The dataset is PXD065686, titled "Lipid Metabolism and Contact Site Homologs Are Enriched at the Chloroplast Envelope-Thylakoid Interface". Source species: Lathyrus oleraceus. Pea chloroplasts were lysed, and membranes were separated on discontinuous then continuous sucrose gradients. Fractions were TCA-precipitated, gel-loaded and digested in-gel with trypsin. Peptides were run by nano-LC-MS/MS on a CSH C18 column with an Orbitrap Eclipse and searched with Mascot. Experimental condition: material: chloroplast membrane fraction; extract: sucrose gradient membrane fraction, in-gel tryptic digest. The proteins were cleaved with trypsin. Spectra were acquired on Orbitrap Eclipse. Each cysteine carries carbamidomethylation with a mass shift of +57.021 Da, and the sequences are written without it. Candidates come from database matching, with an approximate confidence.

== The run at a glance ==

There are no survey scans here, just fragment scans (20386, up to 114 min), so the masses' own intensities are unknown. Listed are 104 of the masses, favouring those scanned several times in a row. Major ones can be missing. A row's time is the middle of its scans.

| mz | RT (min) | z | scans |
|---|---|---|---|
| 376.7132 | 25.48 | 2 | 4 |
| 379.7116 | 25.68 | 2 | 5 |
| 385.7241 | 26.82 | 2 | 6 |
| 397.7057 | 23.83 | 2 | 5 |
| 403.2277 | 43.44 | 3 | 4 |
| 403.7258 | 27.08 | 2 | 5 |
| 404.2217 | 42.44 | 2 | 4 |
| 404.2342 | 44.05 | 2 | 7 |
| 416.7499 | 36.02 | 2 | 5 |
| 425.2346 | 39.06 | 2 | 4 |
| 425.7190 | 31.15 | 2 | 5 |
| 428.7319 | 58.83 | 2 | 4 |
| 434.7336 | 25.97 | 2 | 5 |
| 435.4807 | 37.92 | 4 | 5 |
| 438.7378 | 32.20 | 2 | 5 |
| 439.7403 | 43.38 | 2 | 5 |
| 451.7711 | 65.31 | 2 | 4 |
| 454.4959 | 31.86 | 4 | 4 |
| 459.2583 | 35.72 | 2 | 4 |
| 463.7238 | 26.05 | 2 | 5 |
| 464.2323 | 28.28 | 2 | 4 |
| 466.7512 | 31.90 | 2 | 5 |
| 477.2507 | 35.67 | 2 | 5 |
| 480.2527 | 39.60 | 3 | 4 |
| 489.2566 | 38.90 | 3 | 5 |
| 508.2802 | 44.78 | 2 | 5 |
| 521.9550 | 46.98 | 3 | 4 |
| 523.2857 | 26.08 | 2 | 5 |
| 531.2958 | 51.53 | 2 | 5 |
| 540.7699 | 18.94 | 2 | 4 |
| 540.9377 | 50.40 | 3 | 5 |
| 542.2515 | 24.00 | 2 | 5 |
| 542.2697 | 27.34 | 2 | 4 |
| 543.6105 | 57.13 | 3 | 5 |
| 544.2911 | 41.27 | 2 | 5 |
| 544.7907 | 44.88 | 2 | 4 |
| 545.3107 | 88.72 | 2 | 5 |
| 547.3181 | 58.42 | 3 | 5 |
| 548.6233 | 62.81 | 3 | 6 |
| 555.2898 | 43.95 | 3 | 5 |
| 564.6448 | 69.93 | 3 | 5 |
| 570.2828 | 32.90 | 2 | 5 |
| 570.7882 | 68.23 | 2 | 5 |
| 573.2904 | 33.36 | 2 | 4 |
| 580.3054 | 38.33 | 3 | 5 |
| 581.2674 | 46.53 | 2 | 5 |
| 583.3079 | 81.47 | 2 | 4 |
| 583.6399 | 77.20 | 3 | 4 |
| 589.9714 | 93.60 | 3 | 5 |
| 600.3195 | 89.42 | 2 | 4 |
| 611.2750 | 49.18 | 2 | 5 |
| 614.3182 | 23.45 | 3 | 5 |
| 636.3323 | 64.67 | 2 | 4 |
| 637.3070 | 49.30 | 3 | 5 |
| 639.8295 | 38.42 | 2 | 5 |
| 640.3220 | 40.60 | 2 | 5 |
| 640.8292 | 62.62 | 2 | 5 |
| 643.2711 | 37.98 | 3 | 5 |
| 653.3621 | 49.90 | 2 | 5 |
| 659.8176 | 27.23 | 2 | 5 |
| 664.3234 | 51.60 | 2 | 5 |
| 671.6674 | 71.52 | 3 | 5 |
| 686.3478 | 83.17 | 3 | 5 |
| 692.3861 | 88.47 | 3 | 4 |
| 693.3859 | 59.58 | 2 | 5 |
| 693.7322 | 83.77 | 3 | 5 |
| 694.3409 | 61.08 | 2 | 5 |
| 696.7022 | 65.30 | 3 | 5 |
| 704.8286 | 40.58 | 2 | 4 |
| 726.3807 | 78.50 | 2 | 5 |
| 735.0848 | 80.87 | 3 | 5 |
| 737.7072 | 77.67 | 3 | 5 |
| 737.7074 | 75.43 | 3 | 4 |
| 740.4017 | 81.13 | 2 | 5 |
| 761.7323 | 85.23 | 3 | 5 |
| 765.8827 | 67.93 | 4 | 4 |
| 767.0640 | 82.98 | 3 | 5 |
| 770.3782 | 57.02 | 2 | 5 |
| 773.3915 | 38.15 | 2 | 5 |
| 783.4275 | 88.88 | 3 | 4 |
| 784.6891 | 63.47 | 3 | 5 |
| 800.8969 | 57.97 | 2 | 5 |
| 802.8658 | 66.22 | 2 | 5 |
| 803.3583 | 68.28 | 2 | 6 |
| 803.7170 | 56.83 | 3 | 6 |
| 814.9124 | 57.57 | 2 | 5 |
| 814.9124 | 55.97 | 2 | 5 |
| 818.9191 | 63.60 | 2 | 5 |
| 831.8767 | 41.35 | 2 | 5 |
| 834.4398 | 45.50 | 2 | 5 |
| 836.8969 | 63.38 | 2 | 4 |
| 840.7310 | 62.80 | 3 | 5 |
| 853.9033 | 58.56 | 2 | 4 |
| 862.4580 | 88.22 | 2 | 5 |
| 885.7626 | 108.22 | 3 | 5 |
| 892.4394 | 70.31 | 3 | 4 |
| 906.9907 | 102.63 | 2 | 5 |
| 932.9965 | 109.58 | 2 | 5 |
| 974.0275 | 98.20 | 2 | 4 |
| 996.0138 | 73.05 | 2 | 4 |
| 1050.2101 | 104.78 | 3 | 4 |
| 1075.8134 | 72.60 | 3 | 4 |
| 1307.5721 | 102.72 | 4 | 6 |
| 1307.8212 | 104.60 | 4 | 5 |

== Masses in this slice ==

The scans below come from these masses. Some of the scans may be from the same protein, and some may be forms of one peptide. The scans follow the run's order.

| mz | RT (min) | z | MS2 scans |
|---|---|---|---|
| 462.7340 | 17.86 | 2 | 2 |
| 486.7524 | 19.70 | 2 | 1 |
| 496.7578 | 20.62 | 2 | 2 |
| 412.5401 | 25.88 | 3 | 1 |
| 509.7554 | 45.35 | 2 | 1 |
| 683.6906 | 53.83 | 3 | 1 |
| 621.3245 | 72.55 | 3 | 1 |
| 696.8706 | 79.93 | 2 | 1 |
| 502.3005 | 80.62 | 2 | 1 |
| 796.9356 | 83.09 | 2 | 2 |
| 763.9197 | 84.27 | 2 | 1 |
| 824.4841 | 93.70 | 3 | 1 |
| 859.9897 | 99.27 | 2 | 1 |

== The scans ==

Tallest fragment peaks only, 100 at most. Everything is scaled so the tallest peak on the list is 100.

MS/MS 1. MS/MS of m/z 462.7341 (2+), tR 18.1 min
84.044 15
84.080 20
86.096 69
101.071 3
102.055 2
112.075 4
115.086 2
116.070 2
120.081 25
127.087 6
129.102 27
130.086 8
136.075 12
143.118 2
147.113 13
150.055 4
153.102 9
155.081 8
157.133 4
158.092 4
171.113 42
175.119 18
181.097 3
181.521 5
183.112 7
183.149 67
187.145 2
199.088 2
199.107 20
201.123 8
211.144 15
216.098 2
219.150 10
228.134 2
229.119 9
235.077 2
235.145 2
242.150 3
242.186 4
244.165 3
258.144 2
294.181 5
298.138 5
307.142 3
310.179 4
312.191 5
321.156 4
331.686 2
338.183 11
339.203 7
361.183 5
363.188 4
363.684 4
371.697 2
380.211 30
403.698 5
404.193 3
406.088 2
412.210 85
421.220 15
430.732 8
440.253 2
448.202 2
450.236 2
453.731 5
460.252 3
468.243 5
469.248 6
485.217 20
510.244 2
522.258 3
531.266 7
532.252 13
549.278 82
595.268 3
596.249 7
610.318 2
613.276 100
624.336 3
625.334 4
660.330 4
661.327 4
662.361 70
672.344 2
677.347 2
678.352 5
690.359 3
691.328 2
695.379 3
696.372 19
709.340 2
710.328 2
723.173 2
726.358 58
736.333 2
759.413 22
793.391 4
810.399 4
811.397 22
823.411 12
Annotation: 175.119 -> y1 +R, 338.183 -> y2 +Y, 485.217 -> y3 +M[+15.9949], 613.276 -> y4 +Q, 307.142 -> y4(2+), 726.358 -> y5 +I, 363.684 -> y5(2+), 823.411 -> y6 +P, 412.210 -> y6(2+), 199.107 -> b2 +TP, 312.191 -> b3 +I, 440.253 -> b4 +Q, 158.092 -> y1-NH3, 321.156 -> y2-NH3, 421.220 -> y3-CH4SO, 549.278 -> y4-CH4SO, 595.268 -> y4-H2O, 596.249 -> y4-NH3, 662.361 -> y5-CH4SO, 709.340 -> y5-NH3, 331.686 -> y5-CH4SO(2+), 759.413 -> y6-CH4SO, 380.211 -> y6-CH4SO(2+), 403.698 -> y6-NH3(2+), 181.097 -> b2-H2O, 294.181 -> b3-H2O, 171.113 -> a2, 430.732 -> parent-CH4SO(2+), 453.731 -> parent-H2O(2+), 183.149 -> internal PI-CO, 211.144 -> internal PI, 242.150 -> internal IQ, 339.203 -> internal PIQ, 84.044 -> imm Q-NH3, 86.096 -> imm L/I, 101.071 -> imm Q, 136.075 -> imm Y
Best candidate: TPIQM[+15.9949]YR
Probability correct: 99%
Other possibilities: none
From: Beta-amylase (KIW84_057397, A0A9D5AMU4)

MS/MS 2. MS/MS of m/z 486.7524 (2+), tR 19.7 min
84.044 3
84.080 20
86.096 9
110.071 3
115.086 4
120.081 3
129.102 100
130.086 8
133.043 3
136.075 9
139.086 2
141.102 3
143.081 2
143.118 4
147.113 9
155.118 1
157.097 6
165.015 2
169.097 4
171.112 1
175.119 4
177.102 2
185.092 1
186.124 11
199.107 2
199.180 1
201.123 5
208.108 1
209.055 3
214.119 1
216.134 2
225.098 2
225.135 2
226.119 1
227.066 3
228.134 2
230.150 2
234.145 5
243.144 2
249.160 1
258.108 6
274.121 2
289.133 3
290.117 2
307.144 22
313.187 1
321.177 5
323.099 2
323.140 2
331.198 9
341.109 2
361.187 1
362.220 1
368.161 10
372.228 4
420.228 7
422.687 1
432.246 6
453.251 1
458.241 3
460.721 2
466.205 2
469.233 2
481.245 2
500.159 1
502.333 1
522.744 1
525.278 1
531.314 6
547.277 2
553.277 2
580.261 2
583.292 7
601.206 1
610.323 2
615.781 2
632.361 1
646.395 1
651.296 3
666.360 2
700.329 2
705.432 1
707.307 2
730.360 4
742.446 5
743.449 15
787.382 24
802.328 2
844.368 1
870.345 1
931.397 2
Annotation: 147.113 -> y1 +K, 307.144 -> y2 +C, 420.228 -> y3 +I, 583.292 -> y4 +Y, 730.360 -> y5 +F, 787.382 -> y6 +G, 458.241 -> y7(2+) +K, 186.124 -> b2 +GK, 243.144 -> b3 +G, 553.277 -> b5 +FY, 666.360 -> b6 +I, 129.102 -> y1-H2O, 130.086 -> y1-NH3, 289.133 -> y2-H2O, 290.117 -> y2-NH3, 169.097 -> b2-NH3, 225.135 -> b3-H2O, 226.119 -> b3-NH3, 368.161 -> internal GFY, 481.245 -> internal GFYI, 84.080 -> imm K-NH3, 86.096 -> imm L/I, 120.081 -> imm F, 133.043 -> imm C(cam), 136.075 -> imm Y
Best candidate: GKGFYICK
Probability correct: 99%
Other possibilities: none
From: Uncharacterized protein (KIW84_041391, A0A9D5AL90)

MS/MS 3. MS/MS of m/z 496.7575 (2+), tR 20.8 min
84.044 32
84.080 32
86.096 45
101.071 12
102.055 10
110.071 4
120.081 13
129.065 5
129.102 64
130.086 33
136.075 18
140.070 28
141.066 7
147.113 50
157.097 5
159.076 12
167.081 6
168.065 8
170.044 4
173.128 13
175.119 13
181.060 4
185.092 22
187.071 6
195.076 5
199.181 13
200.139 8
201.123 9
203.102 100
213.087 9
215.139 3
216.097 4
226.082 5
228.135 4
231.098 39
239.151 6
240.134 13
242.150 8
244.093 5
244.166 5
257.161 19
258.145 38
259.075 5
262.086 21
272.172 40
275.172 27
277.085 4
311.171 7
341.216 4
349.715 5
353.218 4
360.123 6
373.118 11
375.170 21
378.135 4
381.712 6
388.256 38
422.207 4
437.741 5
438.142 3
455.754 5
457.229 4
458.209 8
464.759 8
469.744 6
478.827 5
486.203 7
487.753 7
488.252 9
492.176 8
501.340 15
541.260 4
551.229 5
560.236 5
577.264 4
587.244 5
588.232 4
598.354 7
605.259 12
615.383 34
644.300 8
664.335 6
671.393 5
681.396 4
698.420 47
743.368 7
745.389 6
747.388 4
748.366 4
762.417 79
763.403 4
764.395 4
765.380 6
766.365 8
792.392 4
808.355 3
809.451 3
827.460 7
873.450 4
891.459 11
Annotation: 147.113 -> y1 +K, 275.172 -> y2 +Q, 388.256 -> y3 +L, 501.340 -> y4 +L, 615.383 -> y5 +N, 762.417 -> y6 +M[+15.9949], 381.712 -> y6(2+), 891.459 -> y7 +E, 231.098 -> b2 +TE, 378.135 -> b3 +M[+15.9949], 492.176 -> b4 +N, 605.259 -> b5 +L, 129.102 -> y1-H2O, 130.086 -> y1-NH3, 257.161 -> y2-H2O, 258.145 -> y2-NH3, 598.354 -> y5-NH3, 698.420 -> y6-CH4SO, 745.389 -> y6-NH3, 349.715 -> y6-CH4SO(2+), 827.460 -> y7-CH4SO, 873.450 -> y7-H2O, 213.087 -> b2-H2O, 360.123 -> b3-H2O, 541.260 -> b5-CH4SO, 587.244 -> b5-H2O, 588.232 -> b5-NH3, 203.102 -> a2, 577.264 -> a5, 464.759 -> parent-CH4SO(2+), 487.753 -> parent-H2O(2+), 200.139 -> internal NL-CO, 228.135 -> internal NL, 242.150 -> internal LQ, 259.075 -> internal EM[+15.9949]-H2O, 262.086 -> internal M[+15.9949]N, 277.085 -> internal EM[+15.9949], 341.216 -> internal NLL, 375.170 -> internal M[+15.9949]NL, 488.252 -> internal M[+15.9949]NLL, 84.044 -> imm E-H2O, 84.080 -> imm K-NH3, 86.096 -> imm L/I, 101.071 -> imm Q, 102.055 -> imm E
Best candidate: TEM[+15.9949]NLLQK
Probability correct: 99%
Other possibilities: none
From: Violaxanthin de-epoxidase (KIW84_030223, A0A9D4XP18)

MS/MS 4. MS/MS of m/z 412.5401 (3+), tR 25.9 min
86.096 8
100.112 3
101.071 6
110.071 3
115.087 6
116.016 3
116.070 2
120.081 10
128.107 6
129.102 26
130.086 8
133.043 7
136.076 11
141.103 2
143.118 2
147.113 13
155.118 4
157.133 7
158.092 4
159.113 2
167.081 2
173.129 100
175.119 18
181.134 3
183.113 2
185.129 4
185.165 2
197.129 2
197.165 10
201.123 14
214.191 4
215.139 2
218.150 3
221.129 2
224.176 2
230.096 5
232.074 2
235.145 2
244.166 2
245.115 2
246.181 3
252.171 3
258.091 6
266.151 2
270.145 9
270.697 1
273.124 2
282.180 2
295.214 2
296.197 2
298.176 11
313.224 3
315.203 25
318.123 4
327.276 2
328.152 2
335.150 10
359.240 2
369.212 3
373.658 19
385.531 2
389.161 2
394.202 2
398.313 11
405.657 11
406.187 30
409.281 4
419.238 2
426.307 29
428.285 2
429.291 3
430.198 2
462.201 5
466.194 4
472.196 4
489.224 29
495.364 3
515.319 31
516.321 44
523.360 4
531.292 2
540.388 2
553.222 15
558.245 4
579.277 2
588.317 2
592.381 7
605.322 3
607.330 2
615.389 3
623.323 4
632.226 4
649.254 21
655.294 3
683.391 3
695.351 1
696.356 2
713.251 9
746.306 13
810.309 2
Annotation: 175.119 -> y1 +R, 335.150 -> y2 +C, 406.187 -> y3 +A, 553.222 -> y4 +M[+15.9949], 713.251 -> y5 +C, 810.309 -> y6 +P, 405.657 -> y6(2+), 462.201 -> y7(2+) +L, 313.224 -> b3 +KIA, 426.307 -> b4 +L, 523.360 -> b5 +P, 683.391 -> b6 +C, 158.092 -> y1-NH3, 318.123 -> y2-NH3, 389.161 -> y3-NH3, 489.224 -> y4-CH4SO, 649.254 -> y5-CH4SO, 746.306 -> y6-CH4SO, 373.658 -> y6-CH4SO(2+), 430.198 -> y7-CH4SO(2+), 224.176 -> b2-H2O, 295.214 -> b3-H2O, 296.197 -> b3-NH3, 409.281 -> b4-NH3, 214.191 -> a2, 398.313 -> a4, 495.364 -> a5, 282.180 -> internal ALP, 86.096 -> imm L/I, 133.043 -> imm C(cam)
Best candidate: KIALPCM[+15.9949]ACR
Probability correct: 99%
Other possibilities: none
From: Uncharacterized protein (KIW84_041391, A0A9D5AL90)

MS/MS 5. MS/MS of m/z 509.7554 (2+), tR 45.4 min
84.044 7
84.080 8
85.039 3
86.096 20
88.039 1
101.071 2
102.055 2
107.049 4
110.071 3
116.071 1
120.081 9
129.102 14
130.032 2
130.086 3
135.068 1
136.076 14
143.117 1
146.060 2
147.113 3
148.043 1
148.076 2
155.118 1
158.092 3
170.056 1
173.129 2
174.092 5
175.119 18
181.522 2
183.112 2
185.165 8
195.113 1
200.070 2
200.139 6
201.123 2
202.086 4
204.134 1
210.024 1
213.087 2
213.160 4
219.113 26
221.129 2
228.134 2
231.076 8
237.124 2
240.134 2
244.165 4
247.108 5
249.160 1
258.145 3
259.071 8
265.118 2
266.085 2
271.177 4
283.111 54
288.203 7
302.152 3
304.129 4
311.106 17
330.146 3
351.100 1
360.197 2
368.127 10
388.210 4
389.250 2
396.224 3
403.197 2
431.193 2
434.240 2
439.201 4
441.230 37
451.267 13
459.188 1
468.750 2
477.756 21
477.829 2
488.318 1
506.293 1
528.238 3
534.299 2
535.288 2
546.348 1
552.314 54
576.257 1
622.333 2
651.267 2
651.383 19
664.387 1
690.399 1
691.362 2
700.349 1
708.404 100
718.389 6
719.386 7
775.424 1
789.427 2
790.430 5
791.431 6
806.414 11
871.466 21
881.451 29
Annotation: 175.119 -> y1 +R, 288.203 -> y2 +L, 451.267 -> y3 +Y, 552.314 -> y4 +T, 651.383 -> y5 +V, 708.404 -> y6 +G, 871.466 -> y7 +Y, 311.106 -> b2 +M[+15.9949]Y, 368.127 -> b3 +G, 158.092 -> y1-NH3, 271.177 -> y2-NH3, 434.240 -> y3-NH3, 534.299 -> y4-H2O, 535.288 -> y4-NH3, 690.399 -> y6-H2O, 247.108 -> b2-CH4SO, 304.129 -> b3-CH4SO, 403.197 -> b4-CH4SO, 283.111 -> a2, 477.756 -> parent-CH4SO(2+), 173.129 -> internal VT-CO, 183.112 -> internal VT-H2O, 201.123 -> internal VT, 237.124 -> internal TY-CO, 240.134 -> internal GVT-H2O, 258.145 -> internal GVT, 265.118 -> internal TY, 86.096 -> imm L/I, 136.076 -> imm Y
Best candidate: M[+15.9949]YGVTYLR
Probability correct: 99%
Other possibilities: none
From: Beta-amylase (KIW84_057397, A0A9D5AMU4)

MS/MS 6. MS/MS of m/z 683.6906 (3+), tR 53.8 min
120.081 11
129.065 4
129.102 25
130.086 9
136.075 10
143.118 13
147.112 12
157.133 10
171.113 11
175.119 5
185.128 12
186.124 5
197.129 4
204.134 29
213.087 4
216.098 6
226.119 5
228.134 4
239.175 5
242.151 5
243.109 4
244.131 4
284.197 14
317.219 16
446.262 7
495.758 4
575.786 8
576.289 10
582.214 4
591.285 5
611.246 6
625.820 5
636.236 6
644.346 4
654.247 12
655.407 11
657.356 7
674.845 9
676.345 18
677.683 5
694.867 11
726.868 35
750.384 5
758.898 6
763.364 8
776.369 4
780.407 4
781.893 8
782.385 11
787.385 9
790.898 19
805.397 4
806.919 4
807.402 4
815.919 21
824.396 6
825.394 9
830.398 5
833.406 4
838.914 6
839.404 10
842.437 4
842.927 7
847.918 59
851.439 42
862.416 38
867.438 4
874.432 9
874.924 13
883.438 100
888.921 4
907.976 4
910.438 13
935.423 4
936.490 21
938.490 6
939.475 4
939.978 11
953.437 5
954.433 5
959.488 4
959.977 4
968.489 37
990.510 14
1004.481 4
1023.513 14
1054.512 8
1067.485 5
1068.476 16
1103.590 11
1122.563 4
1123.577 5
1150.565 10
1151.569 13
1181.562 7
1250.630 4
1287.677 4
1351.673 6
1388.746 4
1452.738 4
Annotation: 147.112 -> y1 +K, 204.134 -> y2 +G, 317.219 -> y3 +I, 446.262 -> y4 +E, 676.345 -> y6 +TE, 805.397 -> y7 +E, 862.416 -> y8 +G, 990.510 -> y9 +K, 495.758 -> y9(2+), 1103.590 -> y10 +L, 1250.630 -> y11 +M[+15.9949], 625.820 -> y11(2+), 1351.673 -> y12 +T, 1452.738 -> y13 +T, 726.868 -> y13(2+), 790.898 -> y14(2+) +Q, 847.918 -> y15(2+) +N, 883.438 -> y16(2+) +A, 939.978 -> y17(2+) +I, 968.489 -> y18(2+) +G, 171.113 -> b2 +LG, 284.197 -> b3 +I, 129.102 -> y1-H2O, 130.086 -> y1-NH3, 186.124 -> y2-H2O, 787.385 -> y7-H2O, 1287.677 -> y12-CH4SO, 694.867 -> y13-CH4SO(2+), 758.898 -> y14-CH4SO(2+), 781.893 -> y14-H2O(2+), 782.385 -> y14-NH3(2+), 815.919 -> y15-CH4SO(2+), 838.914 -> y15-H2O(2+), 839.404 -> y15-NH3(2+), 851.439 -> y16-CH4SO(2+), 874.432 -> y16-H2O(2+), 874.924 -> y16-NH3(2+), 907.976 -> y17-CH4SO(2+), 936.490 -> y18-CH4SO(2+), 959.488 -> y18-H2O(2+), 959.977 -> y18-NH3(2+), 143.118 -> a2, 677.683 -> parent-H2O(3+), 157.133 -> internal IA-CO, 185.128 -> internal IA, 242.151 -> internal GIA, 243.109 -> internal NQ
Best candidate: LGIANQTTM[+15.9949]LKGETEEIGK
Probability correct: 99%
Other possibilities: none
From: 4-hydroxy-3-methylbut-2-enyl diphosphate reductase (KIW84_074348, A0A9D4VR84)

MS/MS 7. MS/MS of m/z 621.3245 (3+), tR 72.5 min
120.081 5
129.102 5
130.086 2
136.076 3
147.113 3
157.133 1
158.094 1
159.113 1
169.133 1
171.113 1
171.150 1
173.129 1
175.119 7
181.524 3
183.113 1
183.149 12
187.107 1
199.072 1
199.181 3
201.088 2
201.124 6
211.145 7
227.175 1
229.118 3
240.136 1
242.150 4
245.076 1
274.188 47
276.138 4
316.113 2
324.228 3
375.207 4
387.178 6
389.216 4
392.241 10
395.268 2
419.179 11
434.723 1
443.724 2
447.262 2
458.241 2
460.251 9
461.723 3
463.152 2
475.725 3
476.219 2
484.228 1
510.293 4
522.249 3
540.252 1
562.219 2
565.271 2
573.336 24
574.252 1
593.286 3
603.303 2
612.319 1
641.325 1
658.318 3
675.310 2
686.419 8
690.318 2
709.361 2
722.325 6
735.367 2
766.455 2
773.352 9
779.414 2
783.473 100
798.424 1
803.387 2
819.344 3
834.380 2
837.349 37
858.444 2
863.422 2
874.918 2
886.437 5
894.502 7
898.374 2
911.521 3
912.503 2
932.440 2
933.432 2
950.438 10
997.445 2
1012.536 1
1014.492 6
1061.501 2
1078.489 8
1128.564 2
Annotation: no ion series assigned
Best candidate: unassigned

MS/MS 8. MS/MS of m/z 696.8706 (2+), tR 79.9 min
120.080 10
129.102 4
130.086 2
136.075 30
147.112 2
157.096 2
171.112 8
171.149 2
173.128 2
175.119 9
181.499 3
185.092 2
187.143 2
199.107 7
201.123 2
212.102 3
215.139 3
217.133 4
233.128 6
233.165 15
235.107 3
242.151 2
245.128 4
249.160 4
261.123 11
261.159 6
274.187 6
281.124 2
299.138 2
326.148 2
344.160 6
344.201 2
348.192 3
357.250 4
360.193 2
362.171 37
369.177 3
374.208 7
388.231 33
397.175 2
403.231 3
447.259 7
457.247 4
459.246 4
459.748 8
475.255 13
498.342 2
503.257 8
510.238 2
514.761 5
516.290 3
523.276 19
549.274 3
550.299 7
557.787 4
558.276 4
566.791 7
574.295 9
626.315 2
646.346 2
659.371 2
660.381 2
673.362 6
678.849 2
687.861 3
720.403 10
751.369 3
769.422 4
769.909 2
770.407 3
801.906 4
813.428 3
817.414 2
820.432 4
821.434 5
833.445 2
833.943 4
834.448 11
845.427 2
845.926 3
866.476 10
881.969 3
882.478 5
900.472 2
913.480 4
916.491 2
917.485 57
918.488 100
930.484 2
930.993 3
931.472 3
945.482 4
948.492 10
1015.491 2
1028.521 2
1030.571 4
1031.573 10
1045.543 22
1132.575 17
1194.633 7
Annotation: 175.119 -> y1 +R, 274.187 -> y2 +V, 403.231 -> y3 +E, 550.299 -> y4 +F, 720.403 -> y6 +GL, 834.448 -> y7 +N, 948.492 -> y8 +N, 1045.543 -> y9 +P, 523.276 -> y9(2+), 1132.575 -> y10 +S, 566.791 -> y10(2+), 261.159 -> b2 +LF, 348.192 -> b3 +S, 817.414 -> y7-NH3, 930.484 -> y8-H2O, 931.472 -> y8-NH3, 1028.521 -> y9-NH3, 514.761 -> y9-NH3(2+), 557.787 -> y10-H2O(2+), 558.276 -> y10-NH3(2+), 233.165 -> a2, 687.861 -> parent-H2O(2+), 281.124 -> internal SPN-H2O, 299.138 -> internal SPN, 326.148 -> internal PNN, 120.080 -> imm F
Best candidate: LFSPNNGLFEVR
Probability correct: 99%
Other possibilities: none
From: DUF2470 domain-containing protein (KIW84_076826, A0A9D4ZZY9)

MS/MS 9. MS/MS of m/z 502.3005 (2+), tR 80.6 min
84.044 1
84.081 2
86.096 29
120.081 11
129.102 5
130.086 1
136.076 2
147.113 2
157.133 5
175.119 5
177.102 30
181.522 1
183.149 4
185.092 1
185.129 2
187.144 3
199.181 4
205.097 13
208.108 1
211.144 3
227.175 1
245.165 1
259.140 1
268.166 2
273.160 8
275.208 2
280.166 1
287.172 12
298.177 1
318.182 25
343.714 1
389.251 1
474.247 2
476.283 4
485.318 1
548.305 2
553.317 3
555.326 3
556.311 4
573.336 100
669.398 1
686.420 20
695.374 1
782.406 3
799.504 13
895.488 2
Annotation: 175.119 -> y1 +R, 389.251 -> y3 +LT, 476.283 -> y4 +S, 573.336 -> y5 +P, 287.172 -> y5(2+), 686.420 -> y6 +L, 343.714 -> y6(2+), 799.504 -> y7 +L, 205.097 -> b2 +GF, 318.182 -> b3 +L, 259.140 -> y2-NH3, 555.326 -> y5-H2O, 556.311 -> y5-NH3, 669.398 -> y6-NH3, 177.102 -> a2, 183.149 -> internal LP-CO, 185.092 -> internal PS, 199.181 -> internal LL-CO, 211.144 -> internal LP, 227.175 -> internal LL, 280.166 -> internal LPS-H2O, 298.177 -> internal LPS, 86.096 -> imm L/I, 120.081 -> imm F
Best candidate: GFLLPSLTR
Probability correct: 99%
Other possibilities: none
From: CAAX prenyl protease 2/Lysostaphin resistance protein A-like domain-containing protein (KIW84_065268, A0A9D4WEY8)

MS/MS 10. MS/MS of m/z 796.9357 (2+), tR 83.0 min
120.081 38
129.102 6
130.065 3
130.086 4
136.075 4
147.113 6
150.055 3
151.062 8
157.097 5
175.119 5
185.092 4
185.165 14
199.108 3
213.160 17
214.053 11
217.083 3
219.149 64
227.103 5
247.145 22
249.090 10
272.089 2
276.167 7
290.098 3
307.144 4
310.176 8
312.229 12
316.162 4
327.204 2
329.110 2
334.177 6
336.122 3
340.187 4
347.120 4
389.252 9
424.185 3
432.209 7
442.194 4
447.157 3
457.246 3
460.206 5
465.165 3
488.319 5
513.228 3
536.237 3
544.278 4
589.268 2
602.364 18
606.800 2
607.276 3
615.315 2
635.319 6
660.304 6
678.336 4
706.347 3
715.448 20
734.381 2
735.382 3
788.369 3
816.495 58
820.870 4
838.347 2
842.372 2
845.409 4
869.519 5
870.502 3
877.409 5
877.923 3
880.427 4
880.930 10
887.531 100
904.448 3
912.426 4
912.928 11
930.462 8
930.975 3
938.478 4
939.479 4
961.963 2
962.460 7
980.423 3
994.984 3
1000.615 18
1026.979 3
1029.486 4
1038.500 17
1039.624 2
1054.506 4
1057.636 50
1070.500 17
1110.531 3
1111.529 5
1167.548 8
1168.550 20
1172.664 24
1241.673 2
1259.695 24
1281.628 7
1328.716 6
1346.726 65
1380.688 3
Annotation: 175.119 -> y1 +R, 276.167 -> y2 +T, 389.252 -> y3 +I, 488.319 -> y4 +V, 602.364 -> y5 +N, 715.448 -> y6 +L, 816.495 -> y7 +T, 887.531 -> y8 +A, 1000.615 -> y9 +L, 1057.636 -> y10 +G, 1172.664 -> y11 +D, 1259.695 -> y12 +S, 1346.726 -> y13 +S, 247.145 -> b2 +FV, 334.177 -> b3 +S, 536.237 -> b5 +SD, 706.347 -> b7 +GL, 869.519 -> y8-H2O, 870.502 -> y8-NH3, 1039.624 -> y10-H2O, 1328.716 -> y13-H2O, 219.149 -> a2, 185.165 -> internal VI-CO, 213.160 -> internal VI, 272.089 -> internal SSD-H2O, 290.098 -> internal SSD, 327.204 -> internal LNV, 347.120 -> internal SSDG, 120.081 -> imm F
Best candidate: FVSSDGLATLNVITR
Probability correct: 99%
Other possibilities: none
From: Uncharacterized protein (KIW84_064018, A0A9D5AAH8)
Likely co-fragmented peptide: TM[+15.9949]SEVALCM[+15.9949]LRDEGFASFYK, 3+, precursor 796.36. Ions: 147.113 -> y1, 249.090 -> b2, 310.176 -> y2, 336.122 -> b3, 457.246 -> y3, 465.165 -> b4, 544.278 -> y4, 615.315 -> y5

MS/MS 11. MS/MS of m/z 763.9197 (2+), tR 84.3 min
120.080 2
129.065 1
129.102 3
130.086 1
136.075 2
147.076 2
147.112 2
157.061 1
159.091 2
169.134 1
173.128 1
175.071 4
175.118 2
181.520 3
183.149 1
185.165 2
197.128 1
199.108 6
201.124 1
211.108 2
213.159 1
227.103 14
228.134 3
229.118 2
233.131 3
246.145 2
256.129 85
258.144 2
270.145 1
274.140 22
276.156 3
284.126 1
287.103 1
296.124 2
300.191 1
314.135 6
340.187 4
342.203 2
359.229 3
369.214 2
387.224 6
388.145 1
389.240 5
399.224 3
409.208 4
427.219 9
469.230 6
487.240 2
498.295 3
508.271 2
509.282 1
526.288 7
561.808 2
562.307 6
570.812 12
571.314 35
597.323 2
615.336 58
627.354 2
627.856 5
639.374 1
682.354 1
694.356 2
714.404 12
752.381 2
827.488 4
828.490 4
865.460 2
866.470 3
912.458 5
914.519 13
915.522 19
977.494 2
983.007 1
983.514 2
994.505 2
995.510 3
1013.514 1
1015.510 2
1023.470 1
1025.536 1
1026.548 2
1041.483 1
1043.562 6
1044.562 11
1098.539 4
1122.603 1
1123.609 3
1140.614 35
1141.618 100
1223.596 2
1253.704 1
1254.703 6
Annotation: 147.112 -> y1 +K, 276.156 -> y2 +E, 389.240 -> y3 +L, 615.336 -> y5 +PE, 714.404 -> y6 +V, 827.488 -> y7 +I, 914.519 -> y8 +S, 1043.562 -> y9 +E, 1140.614 -> y10 +P, 570.812 -> y10(2+), 1253.704 -> y11 +L, 627.354 -> y11(2+), 175.071 -> b2 +SS, 274.140 -> b3 +V, 387.224 -> b4 +L, 129.102 -> y1-H2O, 130.086 -> y1-NH3, 258.144 -> y2-H2O, 597.323 -> y5-H2O, 1122.603 -> y10-H2O, 561.808 -> y10-H2O(2+), 157.061 -> b2-H2O, 256.129 -> b3-H2O, 369.214 -> b4-H2O, 147.076 -> a2, 246.145 -> a3, 359.229 -> a4, 169.134 -> internal VP-CO, 173.128 -> internal SI-CO, 185.165 -> internal VL-CO, 197.128 -> internal VP, 199.108 -> internal PE-CO, 201.124 -> internal SI, 213.159 -> internal VL, 227.103 -> internal PE, 296.124 -> internal PES-H2O, 300.191 -> internal SVL, 314.135 -> internal PES, 340.187 -> internal LPE, 427.219 -> internal LPES, 469.230 -> internal PELE, 526.288 -> internal PESIV, 828.490 -> y7 13C
Best candidate: SSVLPESIVPELEK
Probability correct: 99%
Other possibilities: none
From: Violaxanthin de-epoxidase (KIW84_030223, A0A9D4XP18)

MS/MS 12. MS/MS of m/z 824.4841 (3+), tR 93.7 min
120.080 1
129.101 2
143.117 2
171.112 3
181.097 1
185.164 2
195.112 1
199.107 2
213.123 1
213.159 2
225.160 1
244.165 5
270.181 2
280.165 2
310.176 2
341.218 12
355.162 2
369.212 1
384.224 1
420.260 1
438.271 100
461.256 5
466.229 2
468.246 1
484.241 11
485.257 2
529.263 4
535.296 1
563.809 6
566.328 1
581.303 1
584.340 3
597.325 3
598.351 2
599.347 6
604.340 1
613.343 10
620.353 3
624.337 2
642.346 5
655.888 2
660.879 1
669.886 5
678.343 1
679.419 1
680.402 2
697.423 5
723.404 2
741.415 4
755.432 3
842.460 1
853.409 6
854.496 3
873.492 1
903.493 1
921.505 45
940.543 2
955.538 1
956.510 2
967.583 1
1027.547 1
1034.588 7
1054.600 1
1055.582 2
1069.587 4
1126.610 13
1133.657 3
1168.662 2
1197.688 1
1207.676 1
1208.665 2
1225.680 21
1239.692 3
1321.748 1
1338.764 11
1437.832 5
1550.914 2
Annotation: 244.165 -> y2 +PK, 341.218 -> y3 +P, 438.271 -> y4 +P, 624.337 -> y6 +AD, 723.404 -> y7 +V, 921.505 -> y9 +PT, 461.256 -> y9(2+), 1034.588 -> y10 +I, 1133.657 -> y11 +V, 171.112 -> b2 +VA, 270.181 -> b3 +V, 384.224 -> b4 +N, 584.340 -> b6 +SL, 697.423 -> b7 +L, 940.543 -> b9 +KD, 1069.587 -> b10 +E, 535.296 -> b10(2+), 1126.610 -> b11 +G, 563.809 -> b11(2+), 1225.680 -> b12 +V, 613.343 -> b12(2+), 1338.764 -> b13 +L, 669.886 -> b13(2+), 1437.832 -> b14 +V, 1550.914 -> b15 +I, 129.101 -> y1-H2O, 420.260 -> y4-H2O, 903.493 -> y9-H2O, 566.328 -> b6-H2O, 679.419 -> b7-H2O, 680.402 -> b7-NH3, 1207.676 -> b12-H2O, 604.340 -> b12-H2O(2+), 1321.748 -> b13-NH3, 660.879 -> b13-H2O(2+), 143.117 -> a2, 1197.688 -> a12, 181.097 -> internal PT-H2O, 185.164 -> internal VL-CO, 195.112 -> internal PP, 199.107 -> internal PT, 213.159 -> internal VL, 369.212 -> internal PTVA, 484.241 -> internal PTVAD
Best candidate: VAVNSLLKDEGVLVIPTVADPPPK
Probability correct: 90%
Other possibilities: none
From: Translocon at the outer membrane of chloroplasts 64 (TOC64, Q9MUK5)

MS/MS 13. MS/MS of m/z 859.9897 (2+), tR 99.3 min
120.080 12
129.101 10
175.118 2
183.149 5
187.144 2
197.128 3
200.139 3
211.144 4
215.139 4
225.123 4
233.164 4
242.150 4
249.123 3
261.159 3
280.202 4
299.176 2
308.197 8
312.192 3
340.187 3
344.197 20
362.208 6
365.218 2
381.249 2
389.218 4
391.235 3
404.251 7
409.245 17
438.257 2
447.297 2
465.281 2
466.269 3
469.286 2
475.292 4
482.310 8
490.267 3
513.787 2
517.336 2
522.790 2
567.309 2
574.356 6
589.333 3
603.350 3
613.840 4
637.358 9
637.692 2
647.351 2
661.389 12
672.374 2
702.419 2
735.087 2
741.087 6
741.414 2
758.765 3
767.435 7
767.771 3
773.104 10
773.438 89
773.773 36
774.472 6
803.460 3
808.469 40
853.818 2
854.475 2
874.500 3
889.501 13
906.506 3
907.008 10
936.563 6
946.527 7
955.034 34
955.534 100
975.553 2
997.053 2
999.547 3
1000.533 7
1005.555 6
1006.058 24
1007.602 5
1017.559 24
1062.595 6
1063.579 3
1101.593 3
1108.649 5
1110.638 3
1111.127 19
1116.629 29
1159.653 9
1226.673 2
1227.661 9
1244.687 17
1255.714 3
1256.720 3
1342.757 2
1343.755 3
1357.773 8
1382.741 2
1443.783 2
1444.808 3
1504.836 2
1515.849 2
Annotation: 404.251 -> y4, 517.336 -> y5 +L, 574.356 -> y6 +G, 661.389 -> y7 +S, 774.472 -> y8 +I, 889.501 -> y9 +D, 1017.559 -> y10 +Q, 1116.629 -> y11 +V, 1244.687 -> y12 +Q, 1357.773 -> y13 +L, 1504.836 -> y14 +F, 215.139 -> b2 +IT, 362.208 -> b3 +F, 475.292 -> b4 +L, 603.350 -> b5 +Q, 702.419 -> b6 +V, 129.101 -> y1-H2O, 999.547 -> y10-H2O, 1000.533 -> y10-NH3, 1226.673 -> y12-H2O, 1227.661 -> y12-NH3, 613.840 -> y12-H2O(2+), 197.128 -> b2-H2O, 344.197 -> b3-H2O, 187.144 -> a2, 447.297 -> a4, 389.218 -> internal FLQ, 490.267 -> internal TFLQ, 120.080 -> imm F
Best candidate: ITFLQVQDISGLGSLK
Probability correct: 99%
Other possibilities: none
From: Uncharacterized protein (KIW84_064018, A0A9D5AAH8)

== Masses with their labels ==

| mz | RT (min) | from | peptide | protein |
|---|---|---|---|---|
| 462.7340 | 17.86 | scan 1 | TPIQM[+15.9949]YR | Beta-amylase (A0A9D5AMU4) |
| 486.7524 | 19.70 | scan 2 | GKGFYICK | Uncharacterized protein (A0A9D5AL90) |
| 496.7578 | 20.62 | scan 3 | TEM[+15.9949]NLLQK | Violaxanthin de-epoxidase (A0A9D4XP18) |
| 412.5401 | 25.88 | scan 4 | KIALPCM[+15.9949]ACR | Uncharacterized protein (A0A9D5AL90) |
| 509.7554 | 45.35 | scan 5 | M[+15.9949]YGVTYLR | Beta-amylase (A0A9D5AMU4) |
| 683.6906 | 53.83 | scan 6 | LGIANQTTM[+15.9949]LKGETEEIGK | 4-hydroxy-3-methylbut-2-enyl diphosphate reductase (A0A9D4VR84) |
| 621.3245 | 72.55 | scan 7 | unassigned | - |
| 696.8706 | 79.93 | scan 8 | LFSPNNGLFEVR | DUF2470 domain-containing protein (A0A9D4ZZY9) |
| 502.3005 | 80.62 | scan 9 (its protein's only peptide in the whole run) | GFLLPSLTR | CAAX prenyl protease 2/Lysostaphin resistance protein A-like domain-containing protein (A0A9D4WEY8) (rests on one peptide) |
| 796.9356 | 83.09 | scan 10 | FVSSDGLATLNVITR | Uncharacterized protein (A0A9D5AAH8) |
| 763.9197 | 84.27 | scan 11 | SSVLPESIVPELEK | Violaxanthin de-epoxidase (A0A9D4XP18) |
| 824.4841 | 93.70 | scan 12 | VAVNSLLKDEGVLVIPTVADPPPK | TOC64 |
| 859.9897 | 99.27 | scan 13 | ITFLQVQDISGLGSLK | Uncharacterized protein (A0A9D5AAH8) |

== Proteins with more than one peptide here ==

- Scans 1 and 5: 2 peptides of Beta-amylase (KIW84_057397, A0A9D5AMU4). These scans cover residues 221-227 and 493-500 of its 596 residues.
- Scans 2 and 4: 2 peptides of Uncharacterized protein (KIW84_041391, A0A9D5AL90). These scans cover residues 46-63 of its 107 residues.
- Scans 3 and 11: 2 peptides of Violaxanthin de-epoxidase (KIW84_030223, A0A9D4XP18). These scans cover residues 339-352 and 409-416 of its 467 residues.
- Scans 10 and 13: 2 peptides of Uncharacterized protein (KIW84_064018, A0A9D5AAH8). These scans cover residues 129-143 and 150-165 of its 247 residues.